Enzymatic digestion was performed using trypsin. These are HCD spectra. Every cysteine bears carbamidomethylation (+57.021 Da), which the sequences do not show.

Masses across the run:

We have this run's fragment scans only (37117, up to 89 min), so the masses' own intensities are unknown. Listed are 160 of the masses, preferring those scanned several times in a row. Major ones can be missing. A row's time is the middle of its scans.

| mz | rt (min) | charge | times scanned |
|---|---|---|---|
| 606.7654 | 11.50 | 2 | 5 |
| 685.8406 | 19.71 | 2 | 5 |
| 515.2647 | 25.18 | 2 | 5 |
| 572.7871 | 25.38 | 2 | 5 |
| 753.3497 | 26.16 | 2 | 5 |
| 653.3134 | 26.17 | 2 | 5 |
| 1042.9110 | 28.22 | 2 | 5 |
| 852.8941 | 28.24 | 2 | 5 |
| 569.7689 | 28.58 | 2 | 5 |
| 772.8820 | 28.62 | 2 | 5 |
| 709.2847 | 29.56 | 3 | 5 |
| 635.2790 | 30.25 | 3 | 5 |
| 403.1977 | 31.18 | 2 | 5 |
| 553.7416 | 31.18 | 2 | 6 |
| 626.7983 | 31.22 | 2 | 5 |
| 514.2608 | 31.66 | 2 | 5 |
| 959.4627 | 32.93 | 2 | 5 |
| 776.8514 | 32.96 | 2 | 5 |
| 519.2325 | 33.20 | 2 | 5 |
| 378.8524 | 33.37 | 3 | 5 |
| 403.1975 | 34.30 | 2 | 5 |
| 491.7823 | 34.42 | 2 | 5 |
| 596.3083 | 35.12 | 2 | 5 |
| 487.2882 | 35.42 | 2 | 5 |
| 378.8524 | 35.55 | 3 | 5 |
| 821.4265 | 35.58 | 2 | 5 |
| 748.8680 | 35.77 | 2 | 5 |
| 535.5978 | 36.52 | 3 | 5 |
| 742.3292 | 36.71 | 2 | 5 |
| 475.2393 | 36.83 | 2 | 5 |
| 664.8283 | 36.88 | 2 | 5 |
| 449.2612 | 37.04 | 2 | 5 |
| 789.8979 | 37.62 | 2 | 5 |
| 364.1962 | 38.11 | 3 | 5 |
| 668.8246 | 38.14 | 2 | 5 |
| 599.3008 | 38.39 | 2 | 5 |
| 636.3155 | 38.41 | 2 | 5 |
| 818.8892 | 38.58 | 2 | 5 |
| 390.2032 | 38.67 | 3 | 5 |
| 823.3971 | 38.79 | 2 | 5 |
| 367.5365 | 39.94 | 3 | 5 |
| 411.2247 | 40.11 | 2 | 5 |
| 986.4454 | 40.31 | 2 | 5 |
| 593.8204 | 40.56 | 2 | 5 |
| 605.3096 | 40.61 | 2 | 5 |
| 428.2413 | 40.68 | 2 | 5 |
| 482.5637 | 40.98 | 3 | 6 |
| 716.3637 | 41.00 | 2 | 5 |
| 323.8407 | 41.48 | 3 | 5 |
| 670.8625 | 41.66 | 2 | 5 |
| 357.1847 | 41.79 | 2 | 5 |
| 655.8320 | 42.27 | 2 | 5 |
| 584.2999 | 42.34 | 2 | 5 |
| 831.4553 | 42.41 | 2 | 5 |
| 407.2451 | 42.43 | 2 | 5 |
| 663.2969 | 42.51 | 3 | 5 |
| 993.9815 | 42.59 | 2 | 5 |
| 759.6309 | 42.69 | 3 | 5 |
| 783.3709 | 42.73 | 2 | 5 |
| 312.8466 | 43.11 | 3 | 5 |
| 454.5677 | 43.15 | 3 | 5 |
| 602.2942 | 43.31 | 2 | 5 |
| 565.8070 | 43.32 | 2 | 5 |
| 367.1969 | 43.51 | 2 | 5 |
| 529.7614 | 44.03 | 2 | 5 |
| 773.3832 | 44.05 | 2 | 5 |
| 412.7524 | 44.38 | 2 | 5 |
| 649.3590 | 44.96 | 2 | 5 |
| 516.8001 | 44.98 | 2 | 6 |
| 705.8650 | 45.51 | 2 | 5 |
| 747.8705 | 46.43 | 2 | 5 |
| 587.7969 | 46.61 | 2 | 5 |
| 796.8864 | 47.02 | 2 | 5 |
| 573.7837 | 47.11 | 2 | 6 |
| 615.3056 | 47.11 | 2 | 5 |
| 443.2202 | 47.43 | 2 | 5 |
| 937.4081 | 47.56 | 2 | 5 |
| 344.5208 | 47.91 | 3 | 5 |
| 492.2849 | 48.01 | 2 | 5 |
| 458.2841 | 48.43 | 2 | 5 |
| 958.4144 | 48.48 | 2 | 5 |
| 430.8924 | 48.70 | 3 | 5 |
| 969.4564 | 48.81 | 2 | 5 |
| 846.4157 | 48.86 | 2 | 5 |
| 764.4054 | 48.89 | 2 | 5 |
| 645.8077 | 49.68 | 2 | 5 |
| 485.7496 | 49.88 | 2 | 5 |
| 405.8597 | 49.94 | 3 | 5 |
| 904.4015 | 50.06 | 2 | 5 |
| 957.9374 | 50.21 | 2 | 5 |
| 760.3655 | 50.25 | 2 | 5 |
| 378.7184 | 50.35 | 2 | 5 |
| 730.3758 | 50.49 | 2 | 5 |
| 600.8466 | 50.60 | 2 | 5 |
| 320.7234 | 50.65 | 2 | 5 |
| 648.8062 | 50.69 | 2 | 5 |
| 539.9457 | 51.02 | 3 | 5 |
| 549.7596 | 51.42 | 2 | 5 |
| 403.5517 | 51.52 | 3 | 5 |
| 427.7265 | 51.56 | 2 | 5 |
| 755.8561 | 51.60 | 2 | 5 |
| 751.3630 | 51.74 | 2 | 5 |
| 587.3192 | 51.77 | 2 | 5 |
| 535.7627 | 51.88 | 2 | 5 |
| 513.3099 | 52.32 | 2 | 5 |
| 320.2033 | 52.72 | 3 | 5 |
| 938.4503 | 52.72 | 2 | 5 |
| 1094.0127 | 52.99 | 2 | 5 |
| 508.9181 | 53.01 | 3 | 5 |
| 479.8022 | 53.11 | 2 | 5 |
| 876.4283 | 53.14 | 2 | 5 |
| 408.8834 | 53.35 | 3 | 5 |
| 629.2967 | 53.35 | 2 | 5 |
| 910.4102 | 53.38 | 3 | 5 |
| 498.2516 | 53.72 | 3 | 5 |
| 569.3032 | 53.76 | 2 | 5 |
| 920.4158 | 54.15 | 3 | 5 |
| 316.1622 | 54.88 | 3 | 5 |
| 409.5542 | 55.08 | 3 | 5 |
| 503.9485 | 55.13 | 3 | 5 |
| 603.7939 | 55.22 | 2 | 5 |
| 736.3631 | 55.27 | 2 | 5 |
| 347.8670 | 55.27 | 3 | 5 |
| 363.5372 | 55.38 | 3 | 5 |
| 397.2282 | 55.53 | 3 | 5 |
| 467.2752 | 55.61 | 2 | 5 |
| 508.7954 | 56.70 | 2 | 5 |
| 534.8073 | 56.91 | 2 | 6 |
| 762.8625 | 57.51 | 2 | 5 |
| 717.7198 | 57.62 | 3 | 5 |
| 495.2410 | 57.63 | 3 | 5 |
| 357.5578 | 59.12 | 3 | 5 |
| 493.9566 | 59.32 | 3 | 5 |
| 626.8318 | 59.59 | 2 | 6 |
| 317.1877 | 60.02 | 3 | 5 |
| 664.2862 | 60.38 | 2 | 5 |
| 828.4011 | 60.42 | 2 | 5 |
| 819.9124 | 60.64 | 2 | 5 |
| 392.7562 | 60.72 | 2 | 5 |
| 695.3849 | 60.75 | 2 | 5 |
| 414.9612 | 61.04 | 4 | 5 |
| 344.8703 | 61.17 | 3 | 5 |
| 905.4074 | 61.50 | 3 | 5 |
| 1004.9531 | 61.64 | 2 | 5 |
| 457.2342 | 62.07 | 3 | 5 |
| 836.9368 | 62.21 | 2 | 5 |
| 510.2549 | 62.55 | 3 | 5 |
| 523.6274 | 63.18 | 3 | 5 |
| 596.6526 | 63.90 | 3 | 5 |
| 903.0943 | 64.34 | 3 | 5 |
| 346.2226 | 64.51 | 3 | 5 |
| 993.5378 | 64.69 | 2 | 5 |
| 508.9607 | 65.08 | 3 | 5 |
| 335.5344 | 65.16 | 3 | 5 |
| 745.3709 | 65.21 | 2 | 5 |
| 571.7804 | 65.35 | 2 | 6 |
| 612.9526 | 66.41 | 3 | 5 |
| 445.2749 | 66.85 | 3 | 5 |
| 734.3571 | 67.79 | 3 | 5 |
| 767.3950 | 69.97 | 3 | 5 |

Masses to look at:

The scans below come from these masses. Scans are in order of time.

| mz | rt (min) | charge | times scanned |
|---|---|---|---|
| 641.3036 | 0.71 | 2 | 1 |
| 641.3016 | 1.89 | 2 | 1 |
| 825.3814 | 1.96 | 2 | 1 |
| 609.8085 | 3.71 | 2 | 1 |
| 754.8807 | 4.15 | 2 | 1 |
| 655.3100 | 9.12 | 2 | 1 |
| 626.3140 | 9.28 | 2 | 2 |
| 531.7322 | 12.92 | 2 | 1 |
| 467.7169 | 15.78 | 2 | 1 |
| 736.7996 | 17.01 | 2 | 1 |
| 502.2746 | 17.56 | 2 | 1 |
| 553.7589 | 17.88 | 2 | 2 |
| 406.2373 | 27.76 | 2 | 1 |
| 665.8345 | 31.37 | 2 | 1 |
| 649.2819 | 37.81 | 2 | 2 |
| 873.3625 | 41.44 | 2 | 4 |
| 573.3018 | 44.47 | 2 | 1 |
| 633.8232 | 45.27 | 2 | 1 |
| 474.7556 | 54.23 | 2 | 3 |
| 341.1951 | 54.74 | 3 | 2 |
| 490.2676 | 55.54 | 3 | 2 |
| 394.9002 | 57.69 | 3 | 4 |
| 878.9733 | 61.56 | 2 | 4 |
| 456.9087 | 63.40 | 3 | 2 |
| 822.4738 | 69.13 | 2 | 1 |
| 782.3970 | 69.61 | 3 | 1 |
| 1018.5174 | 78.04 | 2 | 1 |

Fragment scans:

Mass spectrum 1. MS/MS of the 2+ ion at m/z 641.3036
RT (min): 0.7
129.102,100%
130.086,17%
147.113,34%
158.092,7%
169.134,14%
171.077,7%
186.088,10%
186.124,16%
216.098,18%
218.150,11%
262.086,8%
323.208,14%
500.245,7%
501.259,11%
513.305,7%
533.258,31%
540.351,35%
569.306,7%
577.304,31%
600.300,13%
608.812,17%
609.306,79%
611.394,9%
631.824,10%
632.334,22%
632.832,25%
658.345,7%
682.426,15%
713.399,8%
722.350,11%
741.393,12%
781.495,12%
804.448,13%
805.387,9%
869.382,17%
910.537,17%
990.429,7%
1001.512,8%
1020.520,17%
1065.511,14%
Rank 1: GGM(ox)SESEKEALK
Probability: 0.90
Explained peaks: 129.102 y1-H2O, 609.306 precursor-CH4SO(2+), 147.113 y1, 130.086 y1-NH3, 1020.520 y9, 804.448 y7, 262.086 b3

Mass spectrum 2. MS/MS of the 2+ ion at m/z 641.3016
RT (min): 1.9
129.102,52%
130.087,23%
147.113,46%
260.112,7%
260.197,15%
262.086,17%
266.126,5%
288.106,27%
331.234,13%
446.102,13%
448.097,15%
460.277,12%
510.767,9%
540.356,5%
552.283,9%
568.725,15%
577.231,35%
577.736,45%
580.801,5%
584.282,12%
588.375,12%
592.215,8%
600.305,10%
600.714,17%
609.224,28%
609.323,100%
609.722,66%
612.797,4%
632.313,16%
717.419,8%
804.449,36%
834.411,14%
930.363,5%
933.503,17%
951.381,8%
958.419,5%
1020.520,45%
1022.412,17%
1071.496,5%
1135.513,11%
Same precursor as scan 1. Shared peaks include that scan's b3, y1, y7 and y9.
Rank 1: GGM(ox)SESEKEALK
Probability: 0.99
Explained peaks: 129.102 y1-H2O, 147.113 y1, 1020.520 y9, 804.449 y7, 130.087 y1-NH3, 933.503 y8, 262.086 b3, 1022.412 b10, 260.197 y2, 331.234 y3, 588.375 y5, 460.277 y4, 584.282 y10(2+), 1135.513 b11, 552.283 y10-CH4SO(2+), 510.767 y9(2+), 951.381 b9, 717.419 y6, 1071.496 b11-CH4SO, 958.419 b10-CH4SO, 612.797 y11(2+)

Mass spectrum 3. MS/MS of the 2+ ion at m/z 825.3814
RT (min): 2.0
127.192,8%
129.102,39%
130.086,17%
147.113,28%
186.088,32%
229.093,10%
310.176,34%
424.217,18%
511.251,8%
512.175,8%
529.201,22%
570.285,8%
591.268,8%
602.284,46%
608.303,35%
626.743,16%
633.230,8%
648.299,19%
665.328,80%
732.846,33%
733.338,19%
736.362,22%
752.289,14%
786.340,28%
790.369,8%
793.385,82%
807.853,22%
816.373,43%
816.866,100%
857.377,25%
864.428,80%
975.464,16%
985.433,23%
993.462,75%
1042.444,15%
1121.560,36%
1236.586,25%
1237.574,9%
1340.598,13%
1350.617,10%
Rank 1: ANNNDKEAGAGPSNYK
Probability: 0.99
Explained peaks: 816.866 precursor-NH3(2+), 793.385 y8, 864.428 y9, 665.328 y6, 993.462 y10, 816.373 precursor-H2O(2+), 129.102 y1-H2O, 1121.560 y11, 608.303 y5, 310.176 y2, 732.846 y14(2+), 186.088 b2, 147.113 y1, 786.340 b7, 1236.586 y12, 857.377 b8, 985.433 b10, 736.362 y7, 529.201 b5, 648.299 y6-NH3, 424.217 y3, 130.086 y1-NH3, 975.464 y10-H2O, 1042.444 b11, 1340.598 b14, 229.093 internal-NN, 1350.617 y13, 511.251 y4, 512.175 b5-NH3

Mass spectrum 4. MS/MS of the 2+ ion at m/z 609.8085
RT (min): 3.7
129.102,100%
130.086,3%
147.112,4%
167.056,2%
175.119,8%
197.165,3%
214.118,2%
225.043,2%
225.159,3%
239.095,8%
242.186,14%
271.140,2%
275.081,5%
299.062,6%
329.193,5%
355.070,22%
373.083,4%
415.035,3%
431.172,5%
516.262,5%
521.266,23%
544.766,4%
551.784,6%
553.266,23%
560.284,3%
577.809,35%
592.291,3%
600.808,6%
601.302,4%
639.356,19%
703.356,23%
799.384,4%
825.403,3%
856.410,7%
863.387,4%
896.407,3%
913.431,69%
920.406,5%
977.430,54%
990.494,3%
Rank 1: LKGGCPNAVM(ox)R
Probability: 0.99
Explained peaks: 913.431 y9-CH4SO, 977.430 y9, 577.809 precursor-CH4SO(2+), 553.266 y10(2+), 521.266 y10-CH4SO(2+), 703.356 y6, 639.356 y6-CH4SO, 242.186 b2, 175.119 y1, 856.410 y8-CH4SO, 600.808 precursor-H2O(2+), 275.081 internal-GGC, 516.262 b5, 920.406 y8, 863.387 y7, 799.384 y7-CH4SO, 225.159 b2-NH3

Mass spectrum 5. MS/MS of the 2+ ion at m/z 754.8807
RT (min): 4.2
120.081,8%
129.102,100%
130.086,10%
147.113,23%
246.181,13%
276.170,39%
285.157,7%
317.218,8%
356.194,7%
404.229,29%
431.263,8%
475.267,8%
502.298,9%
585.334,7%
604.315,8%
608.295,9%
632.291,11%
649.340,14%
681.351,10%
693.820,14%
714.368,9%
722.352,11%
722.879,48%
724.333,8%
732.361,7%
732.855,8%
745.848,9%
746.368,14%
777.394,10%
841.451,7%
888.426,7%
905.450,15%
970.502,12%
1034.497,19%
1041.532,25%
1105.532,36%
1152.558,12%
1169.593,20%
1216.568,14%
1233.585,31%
Rank 1: FKQAEQQM(ox)ANAVK
Probability: 0.99
Explained peaks: 129.102 y1-H2O, 722.879 precursor-CH4SO(2+), 276.170 b2, 1105.532 y10, 1233.585 y11, 404.229 b3, 1041.532 y10-CH4SO, 147.113 y1, 1169.593 y11-CH4SO, 1034.497 y9, 905.450 y8, 1216.568 y11-NH3, 649.340 y6, 746.368 precursor-NH3(2+), 246.181 y2, 970.502 y9-CH4SO, 632.291 b11(2+), 681.351 y12(2+), 777.394 y7, 130.086 y1-NH3, 502.298 y5, 608.295 y11-H2O(2+), 714.368 b6-H2O, 120.081 imm(F), 604.315 b5, 431.263 y4, 317.218 y3, 475.267 b4, 356.194 internal-ANAV, 888.426 y8-NH3, 585.334 y6-CH4SO, 841.451 y8-CH4SO, 732.361 b6, 285.157 internal-NAV

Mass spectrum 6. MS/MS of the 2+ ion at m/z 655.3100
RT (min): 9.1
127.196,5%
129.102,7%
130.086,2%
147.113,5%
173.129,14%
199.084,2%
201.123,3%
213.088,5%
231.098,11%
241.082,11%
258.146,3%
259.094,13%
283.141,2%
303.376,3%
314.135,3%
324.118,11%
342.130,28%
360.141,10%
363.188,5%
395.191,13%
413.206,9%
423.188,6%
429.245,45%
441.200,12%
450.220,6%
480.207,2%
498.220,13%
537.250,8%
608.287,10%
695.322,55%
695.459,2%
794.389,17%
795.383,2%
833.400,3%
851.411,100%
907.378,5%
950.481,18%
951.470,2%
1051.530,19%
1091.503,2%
Rank 1: EETVGVSASSSEK
Probability: 0.99
Explained peaks: 851.411 y9, 695.322 y7, 342.130 b3-H2O, 1051.530 y11, 950.481 y10, 794.389 y8, 173.129 internal-TV-CO, 259.094 b2, 498.220 b5-H2O, 441.200 b4-H2O, 231.098 a2, 241.082 b2-H2O, 608.287 y6, 360.141 b3, 537.250 y5, 129.102 y1-H2O, 450.220 y4, 147.113 y1, 363.188 y3, 201.123 internal-TV, 258.146 y2-H2O, 833.400 y9-H2O, 130.086 y1-NH3

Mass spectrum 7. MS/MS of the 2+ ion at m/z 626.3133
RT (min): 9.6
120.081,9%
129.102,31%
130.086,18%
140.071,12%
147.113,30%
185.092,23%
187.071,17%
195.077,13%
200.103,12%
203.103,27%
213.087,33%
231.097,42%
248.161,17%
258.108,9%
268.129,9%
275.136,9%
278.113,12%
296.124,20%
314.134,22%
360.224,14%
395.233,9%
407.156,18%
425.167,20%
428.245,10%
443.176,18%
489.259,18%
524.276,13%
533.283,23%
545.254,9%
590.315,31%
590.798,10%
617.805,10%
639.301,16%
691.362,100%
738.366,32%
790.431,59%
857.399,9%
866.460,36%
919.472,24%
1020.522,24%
Rank 1: ADAQKVDEFTK
Probability: 0.99
Explained peaks: 866.460 y7, 738.366 y6, 129.102 y1-H2O, 147.113 y1, 533.283 y9(2+), 489.259 y8-NH3(2+), 130.086 y1-NH3, 248.161 y2, 187.071 b2, 639.301 y5, 524.276 y4, 590.798 y10(2+), 617.805 precursor-NH3(2+), 120.081 imm(F), 258.108 b3, 395.233 y3, 857.399 b8

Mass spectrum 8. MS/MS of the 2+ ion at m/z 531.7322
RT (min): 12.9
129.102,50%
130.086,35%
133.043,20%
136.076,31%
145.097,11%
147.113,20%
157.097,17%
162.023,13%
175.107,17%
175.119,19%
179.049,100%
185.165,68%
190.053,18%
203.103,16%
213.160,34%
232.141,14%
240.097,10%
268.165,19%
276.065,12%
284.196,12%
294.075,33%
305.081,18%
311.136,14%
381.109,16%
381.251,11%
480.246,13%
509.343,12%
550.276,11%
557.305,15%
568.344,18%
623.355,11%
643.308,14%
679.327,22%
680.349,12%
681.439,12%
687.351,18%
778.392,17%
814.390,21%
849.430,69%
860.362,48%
Rank 1: TTGCYFADK
Probability: 0.99
Explained peaks: 129.102 y1-H2O, 860.362 y7, 130.086 y1-NH3, 136.076 imm(Y), 147.113 y1, 133.043 imm(C(cam)), 175.107 a2, 203.103 b2, 643.308 y5, 480.246 y4

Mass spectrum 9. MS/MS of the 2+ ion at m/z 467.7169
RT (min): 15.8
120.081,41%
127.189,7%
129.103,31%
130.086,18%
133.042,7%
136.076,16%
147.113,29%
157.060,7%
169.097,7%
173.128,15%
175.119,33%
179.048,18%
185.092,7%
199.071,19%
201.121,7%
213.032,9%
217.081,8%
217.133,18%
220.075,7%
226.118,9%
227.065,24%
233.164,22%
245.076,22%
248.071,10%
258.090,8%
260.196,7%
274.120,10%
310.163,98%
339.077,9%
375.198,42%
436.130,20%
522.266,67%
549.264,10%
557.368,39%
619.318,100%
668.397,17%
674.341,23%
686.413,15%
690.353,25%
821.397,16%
Rank 1: DEAPFAER
Probability: 0.20
Other candidates: DEAFPAER, probability 0.15
Explained peaks under the best match: 619.318 y5, 310.163 y5(2+), 522.266 y4, 375.198 y3, 120.081 imm(F), 175.119 y1, 690.353 y6, 227.065 b2-H2O, 245.076 b2, 217.081 a2, 169.097 internal-AP

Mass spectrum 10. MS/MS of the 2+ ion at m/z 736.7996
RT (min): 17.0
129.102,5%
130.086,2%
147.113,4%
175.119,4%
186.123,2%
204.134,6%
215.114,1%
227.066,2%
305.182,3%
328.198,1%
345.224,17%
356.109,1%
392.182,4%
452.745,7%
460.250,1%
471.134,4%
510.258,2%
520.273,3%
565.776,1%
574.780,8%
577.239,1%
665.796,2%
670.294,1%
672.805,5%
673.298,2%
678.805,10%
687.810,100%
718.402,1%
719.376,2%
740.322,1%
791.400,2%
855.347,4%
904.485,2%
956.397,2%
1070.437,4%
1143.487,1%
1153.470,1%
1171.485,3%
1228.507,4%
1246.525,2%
Rank 1: no peptide assigned

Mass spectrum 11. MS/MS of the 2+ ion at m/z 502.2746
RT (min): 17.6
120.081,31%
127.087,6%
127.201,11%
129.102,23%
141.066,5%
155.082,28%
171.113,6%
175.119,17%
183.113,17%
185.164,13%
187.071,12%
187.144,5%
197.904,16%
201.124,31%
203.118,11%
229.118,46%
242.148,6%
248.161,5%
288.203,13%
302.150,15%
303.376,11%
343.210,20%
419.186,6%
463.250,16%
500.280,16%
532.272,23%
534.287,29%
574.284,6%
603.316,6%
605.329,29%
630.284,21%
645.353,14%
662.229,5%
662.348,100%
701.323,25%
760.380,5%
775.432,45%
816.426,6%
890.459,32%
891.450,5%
Rank 1: LDLGAASQTK
Probability: 0.99
Explained peaks: 662.348 y7, 229.118 b2, 775.432 y8, 890.459 y9, 201.124 a2, 605.329 y6, 534.287 y5, 129.102 y1-H2O, 463.250 y4, 242.148 internal-LGA, 171.113 internal-LG, 248.161 y2

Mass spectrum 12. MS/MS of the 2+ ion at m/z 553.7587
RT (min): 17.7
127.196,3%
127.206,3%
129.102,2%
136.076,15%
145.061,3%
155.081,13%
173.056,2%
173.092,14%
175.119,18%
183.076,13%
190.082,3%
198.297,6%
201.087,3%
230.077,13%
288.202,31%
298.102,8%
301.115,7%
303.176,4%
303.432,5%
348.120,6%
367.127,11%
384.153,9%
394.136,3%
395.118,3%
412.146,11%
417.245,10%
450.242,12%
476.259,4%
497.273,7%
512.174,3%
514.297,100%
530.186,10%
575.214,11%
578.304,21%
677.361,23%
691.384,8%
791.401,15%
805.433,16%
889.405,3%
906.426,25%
Rank 1: EADNYPEIR
Probability: 0.99
Explained peaks: 514.297 y4, 288.202 y2, 906.426 y7, 677.361 y5, 175.119 y1, 136.076 imm(Y), 791.401 y6, 173.092 a2, 230.077 internal-DN, 183.076 b2-H2O, 575.214 b5-H2O, 412.146 b4-H2O, 417.245 y3, 298.102 b3-H2O, 301.115 internal-ADN, 497.273 y4-NH3, 201.087 b2, 889.405 y7-NH3

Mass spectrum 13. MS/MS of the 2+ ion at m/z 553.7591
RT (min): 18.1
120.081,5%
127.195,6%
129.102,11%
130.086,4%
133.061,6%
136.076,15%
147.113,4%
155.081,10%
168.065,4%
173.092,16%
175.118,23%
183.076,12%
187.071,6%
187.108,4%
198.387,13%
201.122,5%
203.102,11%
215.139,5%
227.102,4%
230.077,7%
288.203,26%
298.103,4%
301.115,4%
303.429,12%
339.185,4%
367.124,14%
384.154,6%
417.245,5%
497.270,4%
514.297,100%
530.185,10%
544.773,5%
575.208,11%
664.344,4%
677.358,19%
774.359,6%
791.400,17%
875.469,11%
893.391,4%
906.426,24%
The same precursor as scan 12 and at about the same time. Shared peaks include that scan's y1, y2, y3, y4, y5, y6 and y7.
Rank 1: EADNYPEIR
Probability: 0.99
Explained peaks: 514.297 y4, 288.203 y2, 906.426 y7, 175.118 y1, 677.358 y5, 791.400 y6, 173.092 a2, 136.076 imm(Y), 183.076 b2-H2O, 575.208 b5-H2O, 230.077 internal-DN, 187.071 internal-AD, 417.245 y3, 339.185 y5(2+), 298.103 b3-H2O, 301.115 internal-ADN, 497.270 y4-NH3, 227.102 internal-PE

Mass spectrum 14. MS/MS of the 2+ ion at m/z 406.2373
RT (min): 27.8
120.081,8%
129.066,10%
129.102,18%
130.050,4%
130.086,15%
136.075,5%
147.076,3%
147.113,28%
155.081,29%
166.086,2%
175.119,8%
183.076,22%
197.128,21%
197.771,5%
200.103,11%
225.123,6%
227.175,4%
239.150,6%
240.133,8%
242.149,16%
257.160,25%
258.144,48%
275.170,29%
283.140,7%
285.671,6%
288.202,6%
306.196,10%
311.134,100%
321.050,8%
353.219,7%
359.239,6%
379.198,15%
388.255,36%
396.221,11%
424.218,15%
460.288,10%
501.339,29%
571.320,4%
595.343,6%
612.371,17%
Rank 1: (pyro)-QAQLIQK
Probability: 0.98
Explained peaks: 311.134 b3, 258.144 y2-NH3, 388.255 y3, 501.339 y4, 155.081 a2, 275.170 y2, 147.113 y1, 257.160 y2-H2O, 183.076 b2, 129.102 y1-H2O, 612.371 y5-NH3, 242.149 internal-QL, 130.086 y1-NH3, 424.218 b4, 200.103 internal-AQ, 396.221 a4, 283.140 a3, 227.175 internal-LI

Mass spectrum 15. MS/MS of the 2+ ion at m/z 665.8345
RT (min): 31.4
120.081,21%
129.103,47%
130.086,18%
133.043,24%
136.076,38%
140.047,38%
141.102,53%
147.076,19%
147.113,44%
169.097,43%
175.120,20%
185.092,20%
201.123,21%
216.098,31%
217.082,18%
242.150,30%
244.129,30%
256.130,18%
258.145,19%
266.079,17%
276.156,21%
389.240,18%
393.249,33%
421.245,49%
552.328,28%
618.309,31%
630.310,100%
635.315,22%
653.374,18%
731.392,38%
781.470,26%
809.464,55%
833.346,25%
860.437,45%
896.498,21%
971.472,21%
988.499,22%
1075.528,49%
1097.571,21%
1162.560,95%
Rank 1: APSSQEINDLEK
Probability: 0.90
Explained peaks: 630.310 y11(2+), 1162.560 y10, 141.102 a2, 1075.528 y9, 129.103 y1-H2O, 860.437 y7, 147.113 y1, 169.097 b2, 731.392 y6, 618.309 y5, 216.098 internal-SQ, 988.499 y8, 276.156 y2, 971.472 y8-NH3, 185.092 internal-PS, 258.145 y2-H2O, 130.086 y1-NH3, 389.240 y3, 256.130 b3

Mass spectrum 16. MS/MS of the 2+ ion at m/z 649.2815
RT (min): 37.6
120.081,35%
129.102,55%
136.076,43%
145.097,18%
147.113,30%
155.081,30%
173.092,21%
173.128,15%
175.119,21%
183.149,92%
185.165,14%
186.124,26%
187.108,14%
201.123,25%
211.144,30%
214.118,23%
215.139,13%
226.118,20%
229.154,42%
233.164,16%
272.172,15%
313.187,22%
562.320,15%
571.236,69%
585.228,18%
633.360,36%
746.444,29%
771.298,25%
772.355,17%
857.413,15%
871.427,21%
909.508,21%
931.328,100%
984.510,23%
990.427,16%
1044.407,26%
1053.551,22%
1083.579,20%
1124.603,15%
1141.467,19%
Rank 1: GVPICADYCDK
Probability: 0.99
Explained peaks: 931.328 y7, 571.236 y9(2+), 129.102 a2, 136.076 imm(Y), 147.113 y1, 1044.407 y8, 771.298 y6, 1141.467 y9, 585.228 y4
Apparently also in the isolation window: ATAGSYIASQTVK, charge 2, m/z 648.85; its peaks: 173.092 b2, 562.320 y5, 633.360 y6, 746.444 y7, 909.508 y8, 1053.551 y10

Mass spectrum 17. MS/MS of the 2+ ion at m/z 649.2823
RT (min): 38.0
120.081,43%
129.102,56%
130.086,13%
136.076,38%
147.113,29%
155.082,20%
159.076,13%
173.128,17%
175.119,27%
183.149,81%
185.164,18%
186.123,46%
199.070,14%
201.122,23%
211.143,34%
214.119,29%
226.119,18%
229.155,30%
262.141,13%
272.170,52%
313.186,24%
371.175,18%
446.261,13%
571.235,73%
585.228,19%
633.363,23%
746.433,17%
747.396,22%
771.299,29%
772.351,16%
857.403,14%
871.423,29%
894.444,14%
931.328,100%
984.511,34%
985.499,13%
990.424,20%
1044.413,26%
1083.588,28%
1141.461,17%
The same precursor as scan 16 and at about the same time. Shared peaks include scan 16's y1, y4, y6, y7, y8, y9 and y9(2+).
Rank 1: GVPICADYCDK
Probability: 0.99
Explained peaks: 931.328 y7, 571.235 y9(2+), 129.102 a2, 136.076 imm(Y), 771.299 y6, 147.113 y1, 1044.413 y8, 585.228 y4, 371.175 internal-PIC, 1141.461 y9, 130.086 y1-NH3, 262.141 y2

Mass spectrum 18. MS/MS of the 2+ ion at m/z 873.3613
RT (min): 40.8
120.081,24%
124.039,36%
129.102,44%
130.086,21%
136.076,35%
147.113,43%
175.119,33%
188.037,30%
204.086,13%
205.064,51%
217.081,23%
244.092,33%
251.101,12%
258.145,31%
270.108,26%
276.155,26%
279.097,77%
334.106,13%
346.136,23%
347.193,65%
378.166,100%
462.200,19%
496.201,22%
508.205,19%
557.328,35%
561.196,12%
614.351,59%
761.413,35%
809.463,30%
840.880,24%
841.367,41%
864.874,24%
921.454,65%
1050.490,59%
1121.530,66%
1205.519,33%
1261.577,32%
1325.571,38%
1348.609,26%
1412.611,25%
Rank 1: GM(ox)ESGM(ox)AECFGPIAEK
Probability: 0.99
Explained peaks: 1121.530 y10, 347.193 y3, 921.454 y8, 614.351 y6, 1050.490 y9, 205.064 b2, 129.102 y1-H2O, 147.113 y1, 841.367 precursor-CH4SO(2+), 1325.571 y12, 761.413 y7, 557.328 y5, 258.145 y2-H2O, 270.108 b3-CH4SO, 1348.609 y13-CH4SO, 276.155 y2, 1412.611 y13, 120.081 imm(F), 217.081 internal-ES, 130.086 y1-NH3, 334.106 b3, 561.196 b6-CH4SO

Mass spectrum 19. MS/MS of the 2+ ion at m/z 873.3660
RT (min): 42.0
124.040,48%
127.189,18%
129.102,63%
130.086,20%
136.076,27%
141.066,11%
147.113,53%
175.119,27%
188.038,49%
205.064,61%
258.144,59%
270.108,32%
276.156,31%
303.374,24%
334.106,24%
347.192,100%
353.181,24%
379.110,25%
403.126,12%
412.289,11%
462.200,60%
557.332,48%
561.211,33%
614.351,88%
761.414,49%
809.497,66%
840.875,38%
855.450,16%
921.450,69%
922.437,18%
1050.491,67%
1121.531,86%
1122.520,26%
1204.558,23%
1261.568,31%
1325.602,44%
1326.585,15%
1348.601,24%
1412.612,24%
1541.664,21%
Same precursor as scan 18. Shared peaks include that scan's y3, y5, y6, y7, y8, y9, y10 and y13.
Rank 1: GM(ox)ESGM(ox)AECFGPIAEK
Probability: 0.99
Explained peaks: 347.192 y3, 614.351 y6, 1121.531 y10, 921.450 y8, 1050.491 y9, 129.102 y1-H2O, 205.064 b2, 258.144 y2-H2O, 147.113 y1, 761.414 y7, 557.332 y5, 1325.602 y12, 270.108 b3-CH4SO, 276.156 y2, 1412.612 y13, 334.106 b3, 1541.664 y14, 130.086 y1-NH3, 403.126 b4-H2O, 141.066 b2-CH4SO

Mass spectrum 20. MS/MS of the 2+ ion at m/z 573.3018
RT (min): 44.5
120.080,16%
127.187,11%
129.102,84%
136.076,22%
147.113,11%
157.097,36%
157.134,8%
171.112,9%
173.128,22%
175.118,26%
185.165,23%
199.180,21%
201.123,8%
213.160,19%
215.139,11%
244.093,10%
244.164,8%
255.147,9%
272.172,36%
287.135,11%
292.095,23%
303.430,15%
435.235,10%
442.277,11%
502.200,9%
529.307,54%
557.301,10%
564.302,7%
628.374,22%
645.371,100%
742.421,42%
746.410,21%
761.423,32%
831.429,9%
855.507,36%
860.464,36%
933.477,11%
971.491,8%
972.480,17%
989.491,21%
Rank 1: GVENTPLYPR
Probability: 0.99
Explained peaks: 645.371 y5, 129.102 a2, 860.464 y7, 157.097 b2, 272.172 y2, 175.118 y1, 136.076 imm(Y), 746.410 y6, 989.491 y8, 972.480 y8-NH3, 435.235 y3, 244.093 internal-EN, 255.147 y2-NH3, 971.491 b9, 564.302 precursor-H2O(2+)

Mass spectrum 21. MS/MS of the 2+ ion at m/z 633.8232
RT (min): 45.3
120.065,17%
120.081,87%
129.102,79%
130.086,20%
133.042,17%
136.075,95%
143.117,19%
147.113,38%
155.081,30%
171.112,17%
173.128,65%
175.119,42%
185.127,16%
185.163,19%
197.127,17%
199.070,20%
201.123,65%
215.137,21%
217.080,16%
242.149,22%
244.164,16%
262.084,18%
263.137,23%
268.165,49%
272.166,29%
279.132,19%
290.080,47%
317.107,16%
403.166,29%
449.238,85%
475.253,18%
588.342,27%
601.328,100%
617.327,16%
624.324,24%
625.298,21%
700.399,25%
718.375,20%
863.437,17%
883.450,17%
Rank 1: SNDAYKLAQEK
Probability: 0.30
Other candidates: Q(deam)SYAEVLATQR, probability 0.15
Explained peaks under the best match: 136.075 imm(Y), 129.102 y1-H2O, 147.113 y1, 588.342 y5, 625.298 precursor-NH3(2+), 130.086 y1-NH3, 475.253 y4, 863.437 b8, 317.107 b3

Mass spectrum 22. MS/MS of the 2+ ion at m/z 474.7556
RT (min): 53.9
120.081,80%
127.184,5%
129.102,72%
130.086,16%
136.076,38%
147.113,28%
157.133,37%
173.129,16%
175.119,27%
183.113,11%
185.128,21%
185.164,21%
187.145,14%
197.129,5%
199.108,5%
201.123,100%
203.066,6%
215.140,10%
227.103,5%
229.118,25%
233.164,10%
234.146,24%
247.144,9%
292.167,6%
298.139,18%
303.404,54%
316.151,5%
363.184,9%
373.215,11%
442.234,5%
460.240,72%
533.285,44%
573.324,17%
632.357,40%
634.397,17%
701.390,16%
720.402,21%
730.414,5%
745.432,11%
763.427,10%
Rank 1: DLFIPESK
Probability: 0.99
Explained peaks: 201.123 a2, 120.081 imm(F), 129.102 y1-H2O, 460.240 y4, 147.113 y1, 229.118 b2, 234.146 y2, 573.324 y5, 130.086 y1-NH3, 363.184 y3, 199.108 internal-PE-CO, 227.103 internal-PE, 442.234 y4-H2O

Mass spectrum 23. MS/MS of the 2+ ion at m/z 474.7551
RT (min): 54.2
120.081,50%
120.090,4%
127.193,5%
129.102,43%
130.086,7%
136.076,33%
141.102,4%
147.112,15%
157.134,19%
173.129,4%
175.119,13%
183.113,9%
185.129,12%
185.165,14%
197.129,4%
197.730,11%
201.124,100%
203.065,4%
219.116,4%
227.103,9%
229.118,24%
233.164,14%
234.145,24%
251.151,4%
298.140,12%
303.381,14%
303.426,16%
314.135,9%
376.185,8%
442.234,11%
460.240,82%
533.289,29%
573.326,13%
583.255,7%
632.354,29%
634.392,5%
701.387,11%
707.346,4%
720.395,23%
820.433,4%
The same precursor as scan 22 and at about the same time. The peaks in common include scan 22's b2, y1, y2, y4 and y5.
Rank 1: DLFIPESK
Probability: 0.99
Explained peaks: 201.124 a2, 460.240 y4, 120.081 imm(F), 129.102 y1-H2O, 229.118 b2, 234.145 y2, 720.395 y6, 147.112 y1, 573.326 y5, 442.234 y4-H2O, 314.135 internal-PES, 227.103 internal-PE, 376.185 b3, 130.086 y1-NH3

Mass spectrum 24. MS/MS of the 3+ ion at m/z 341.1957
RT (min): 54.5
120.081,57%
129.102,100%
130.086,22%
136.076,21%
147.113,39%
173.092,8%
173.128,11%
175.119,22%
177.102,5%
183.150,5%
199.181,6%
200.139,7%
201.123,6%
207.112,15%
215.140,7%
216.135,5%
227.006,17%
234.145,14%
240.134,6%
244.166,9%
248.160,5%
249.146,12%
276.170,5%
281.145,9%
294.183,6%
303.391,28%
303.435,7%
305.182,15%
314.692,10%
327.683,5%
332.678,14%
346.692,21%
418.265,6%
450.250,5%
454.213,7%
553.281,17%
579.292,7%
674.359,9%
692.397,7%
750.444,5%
Rank 1: no reliable match

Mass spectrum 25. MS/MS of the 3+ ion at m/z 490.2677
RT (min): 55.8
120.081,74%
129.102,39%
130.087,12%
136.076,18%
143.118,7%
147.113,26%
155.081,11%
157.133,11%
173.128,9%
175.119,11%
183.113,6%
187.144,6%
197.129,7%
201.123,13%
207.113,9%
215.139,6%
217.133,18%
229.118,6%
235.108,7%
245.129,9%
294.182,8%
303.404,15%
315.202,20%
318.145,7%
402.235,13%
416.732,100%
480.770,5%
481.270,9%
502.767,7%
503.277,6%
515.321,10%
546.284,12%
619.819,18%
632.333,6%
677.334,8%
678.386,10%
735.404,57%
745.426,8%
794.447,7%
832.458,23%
Rank 1: no peptide assigned

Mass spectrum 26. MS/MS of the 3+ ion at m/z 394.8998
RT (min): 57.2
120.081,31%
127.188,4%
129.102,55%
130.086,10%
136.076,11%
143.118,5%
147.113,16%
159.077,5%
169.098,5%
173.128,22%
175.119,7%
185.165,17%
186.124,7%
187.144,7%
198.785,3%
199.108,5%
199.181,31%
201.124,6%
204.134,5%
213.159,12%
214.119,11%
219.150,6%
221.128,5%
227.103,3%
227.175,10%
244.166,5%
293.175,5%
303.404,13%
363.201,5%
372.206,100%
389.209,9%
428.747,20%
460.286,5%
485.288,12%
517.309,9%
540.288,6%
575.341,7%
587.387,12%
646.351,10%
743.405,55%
Rank 1: GGVLLPEKGQGK
Probability: 0.99
Explained peaks: 372.206 y7(2+), 743.405 y7, 129.102 y1-H2O, 199.181 internal-LL-CO, 428.747 y8(2+), 185.165 internal-VL-CO, 147.113 y1, 213.159 internal-VL, 485.288 y9(2+), 214.119 b3, 646.351 y6, 130.086 y1-NH3, 227.175 internal-LL, 517.309 y5, 186.124 a3, 204.134 y2, 363.201 y7-H2O(2+), 199.108 internal-PE-CO, 227.103 internal-PE

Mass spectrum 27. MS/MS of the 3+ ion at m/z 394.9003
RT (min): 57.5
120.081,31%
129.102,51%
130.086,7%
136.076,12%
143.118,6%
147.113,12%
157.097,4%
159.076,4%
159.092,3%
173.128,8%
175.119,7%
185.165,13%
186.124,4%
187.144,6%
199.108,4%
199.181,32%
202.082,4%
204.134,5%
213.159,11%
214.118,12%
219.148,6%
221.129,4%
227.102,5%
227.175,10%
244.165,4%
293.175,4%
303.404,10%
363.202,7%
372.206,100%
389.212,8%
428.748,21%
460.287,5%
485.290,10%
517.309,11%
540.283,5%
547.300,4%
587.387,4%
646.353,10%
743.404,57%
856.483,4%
The same precursor as scan 26 and at about the same time. Recurring here: that scan's y1, y2, y5, y6, y7, y7(2+), y8(2+) and y9(2+).
Rank 1: GGVLLPEKGQGK
Probability: 0.99
Explained peaks: 372.206 y7(2+), 743.404 y7, 129.102 y1-H2O, 199.181 internal-LL-CO, 428.748 y8(2+), 185.165 internal-VL-CO, 214.118 b3, 147.113 y1, 517.309 y5, 213.159 internal-VL, 485.290 y9(2+), 646.353 y6, 227.175 internal-LL, 389.212 y4, 363.202 y7-H2O(2+), 130.086 y1-NH3, 227.102 internal-PE, 204.134 y2, 199.108 internal-PE-CO, 186.124 a3, 157.097 internal-GV, 856.483 y8

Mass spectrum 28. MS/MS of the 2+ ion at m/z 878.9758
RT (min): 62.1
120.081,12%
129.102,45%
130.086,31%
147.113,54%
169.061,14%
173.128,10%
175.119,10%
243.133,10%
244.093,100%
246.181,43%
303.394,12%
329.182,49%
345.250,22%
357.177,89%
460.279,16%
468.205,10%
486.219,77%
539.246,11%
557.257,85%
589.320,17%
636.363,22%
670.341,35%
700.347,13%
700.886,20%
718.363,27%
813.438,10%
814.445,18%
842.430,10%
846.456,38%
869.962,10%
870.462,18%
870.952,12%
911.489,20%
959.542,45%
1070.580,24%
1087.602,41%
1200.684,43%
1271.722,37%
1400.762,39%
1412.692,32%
Rank 1: (ac)-SGGIEALQLKEEDVVK
Probability: 0.99
Explained peaks: 244.093 b3, 357.177 b4, 557.257 b6, 486.219 b5, 147.113 y1, 329.182 a4, 959.542 y8, 129.102 y1-H2O, 246.181 y2, 1200.684 y10, 1087.602 y9, 1400.762 y12, 846.456 y7, 1271.722 y11, 670.341 b7, 1412.692 b13, 130.086 y1-NH3, 718.363 y6, 1070.580 y9-NH3, 636.363 y11(2+), 345.250 y3, 911.489 b9, 700.886 y12(2+), 814.445 y15(2+), 870.462 precursor-NH3(2+), 589.320 y5, 460.279 y4, 169.061 b2-H2O, 700.347 y6-H2O, 539.246 b6-H2O, 243.133 internal-IE, 468.205 b5-H2O, 869.962 precursor-H2O(2+)

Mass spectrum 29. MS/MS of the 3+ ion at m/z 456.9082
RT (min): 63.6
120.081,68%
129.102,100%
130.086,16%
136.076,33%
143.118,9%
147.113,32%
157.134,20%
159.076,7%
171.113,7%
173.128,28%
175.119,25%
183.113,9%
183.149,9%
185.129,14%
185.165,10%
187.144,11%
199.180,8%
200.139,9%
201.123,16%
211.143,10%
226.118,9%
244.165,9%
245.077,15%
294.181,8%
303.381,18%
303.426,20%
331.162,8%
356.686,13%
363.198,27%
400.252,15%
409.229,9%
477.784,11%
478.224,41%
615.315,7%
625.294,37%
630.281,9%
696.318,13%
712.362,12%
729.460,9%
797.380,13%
Rank 1: SKDKITAFDSTR
Probability: 0.99
Explained peaks: 120.081 imm(F), 478.224 y4, 625.294 y5, 363.198 y3, 175.119 y1, 797.380 y7, 331.162 b3

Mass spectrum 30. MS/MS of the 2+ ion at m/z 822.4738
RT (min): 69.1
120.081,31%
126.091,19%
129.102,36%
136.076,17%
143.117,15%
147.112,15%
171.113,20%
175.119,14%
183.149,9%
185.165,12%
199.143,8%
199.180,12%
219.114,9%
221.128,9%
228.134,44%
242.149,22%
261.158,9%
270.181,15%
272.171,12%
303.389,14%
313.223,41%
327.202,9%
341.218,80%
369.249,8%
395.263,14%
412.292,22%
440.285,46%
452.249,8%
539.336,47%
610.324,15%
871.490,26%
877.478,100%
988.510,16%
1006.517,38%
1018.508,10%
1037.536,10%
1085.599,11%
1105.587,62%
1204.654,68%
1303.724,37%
Rank 1: VAGLVVVEPGISAASFK
Probability: 0.99
Explained peaks: 877.478 y9, 341.218 b4, 1204.654 y12, 1105.587 y11, 440.285 b5, 228.134 b3, 313.223 a4, 1006.517 y10, 1303.724 y13, 129.102 y1-H2O, 120.081 imm(F), 412.292 a5, 242.149 internal-AGL, 171.113 b2, 988.510 y10-H2O, 270.181 internal-GLV, 147.112 y1, 143.117 a2, 610.324 y6, 369.249 internal-GLVV, 199.143 internal-VV, 452.249 y4

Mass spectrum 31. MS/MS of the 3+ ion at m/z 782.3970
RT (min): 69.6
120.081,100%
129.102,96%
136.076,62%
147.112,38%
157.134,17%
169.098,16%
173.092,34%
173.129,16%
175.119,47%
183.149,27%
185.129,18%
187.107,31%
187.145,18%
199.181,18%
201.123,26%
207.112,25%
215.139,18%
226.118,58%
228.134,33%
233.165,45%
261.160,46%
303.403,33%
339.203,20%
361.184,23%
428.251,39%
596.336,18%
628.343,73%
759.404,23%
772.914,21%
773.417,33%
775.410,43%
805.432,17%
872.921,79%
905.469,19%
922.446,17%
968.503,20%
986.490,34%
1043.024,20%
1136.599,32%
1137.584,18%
Rank 1: IFIGGLPDEADAESIKQSLADR
Probability: 0.60
Explained peaks: 120.081 imm(F), 872.921 y16(2+), 175.119 y1, 261.160 b2, 233.165 a2, 986.490 y19(2+), 228.134 internal-IGG, 361.184 y3, 1043.024 y20(2+)

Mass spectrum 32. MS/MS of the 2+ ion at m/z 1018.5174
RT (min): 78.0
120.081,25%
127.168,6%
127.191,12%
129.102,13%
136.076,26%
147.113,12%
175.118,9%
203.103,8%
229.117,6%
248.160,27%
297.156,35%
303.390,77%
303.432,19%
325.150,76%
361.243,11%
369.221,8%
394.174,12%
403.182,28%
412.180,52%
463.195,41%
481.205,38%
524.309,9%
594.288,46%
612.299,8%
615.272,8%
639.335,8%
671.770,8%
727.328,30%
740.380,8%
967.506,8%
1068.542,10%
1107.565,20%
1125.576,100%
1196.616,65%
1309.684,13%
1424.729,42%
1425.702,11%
Rank 1: (pyro)-QNVSSLDLAGTNLTDYLTK
Probability: 0.99
Explained peaks: 1125.576 y10, 325.150 b3, 1196.616 y11, 412.180 b4, 594.288 b6-H2O, 1424.729 y13, 481.205 b5-H2O, 297.156 a3, 727.328 b7, 403.182 internal-SSLD, 248.160 y2, 136.076 imm(Y), 1107.565 y10-H2O, 129.102 y1-H2O, 1309.684 y12, 394.174 b4-H2O, 147.113 y1, 361.243 y3, 1068.542 y9, 524.309 y4, 612.299 b6, 967.506 y8, 639.335 y5, 740.380 y6, 229.117 internal-LD

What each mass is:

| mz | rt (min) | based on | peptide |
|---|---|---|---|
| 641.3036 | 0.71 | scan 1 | GGM(ox)SESEKEALK |
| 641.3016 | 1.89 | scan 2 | GGM(ox)SESEKEALK |
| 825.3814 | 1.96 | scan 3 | ANNNDKEAGAGPSNYK |
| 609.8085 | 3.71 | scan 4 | LKGGCPNAVM(ox)R |
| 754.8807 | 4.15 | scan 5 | FKQAEQQM(ox)ANAVK |
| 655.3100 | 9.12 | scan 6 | EETVGVSASSSEK |
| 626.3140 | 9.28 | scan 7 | ADAQKVDEFTK |
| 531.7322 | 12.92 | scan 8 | TTGCYFADK |
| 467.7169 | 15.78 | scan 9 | DEAPFAER (only a guess) |
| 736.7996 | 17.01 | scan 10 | unlabelled |
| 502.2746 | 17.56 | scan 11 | LDLGAASQTK |
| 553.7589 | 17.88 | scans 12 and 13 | EADNYPEIR |
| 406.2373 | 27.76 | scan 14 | (pyro)-QAQLIQK |
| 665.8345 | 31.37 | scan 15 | APSSQEINDLEK |
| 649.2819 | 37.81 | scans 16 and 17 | GVPICADYCDK |
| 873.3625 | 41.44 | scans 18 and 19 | GM(ox)ESGM(ox)AECFGPIAEK |
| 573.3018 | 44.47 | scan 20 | GVENTPLYPR |
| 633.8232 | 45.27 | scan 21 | SNDAYKLAQEK (only a guess) |
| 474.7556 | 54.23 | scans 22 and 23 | DLFIPESK |
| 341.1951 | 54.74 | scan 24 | unlabelled |
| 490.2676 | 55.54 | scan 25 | unlabelled |
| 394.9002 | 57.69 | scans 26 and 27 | GGVLLPEKGQGK |
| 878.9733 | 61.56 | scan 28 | (ac)-SGGIEALQLKEEDVVK |
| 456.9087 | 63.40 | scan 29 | SKDKITAFDSTR |
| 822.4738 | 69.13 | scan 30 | VAGLVVVEPGISAASFK |
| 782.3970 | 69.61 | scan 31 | IFIGGLPDEADAESIKQSLADR (uncertain) |
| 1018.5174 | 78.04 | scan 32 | (pyro)-QNVSSLDLAGTNLTDYLTK |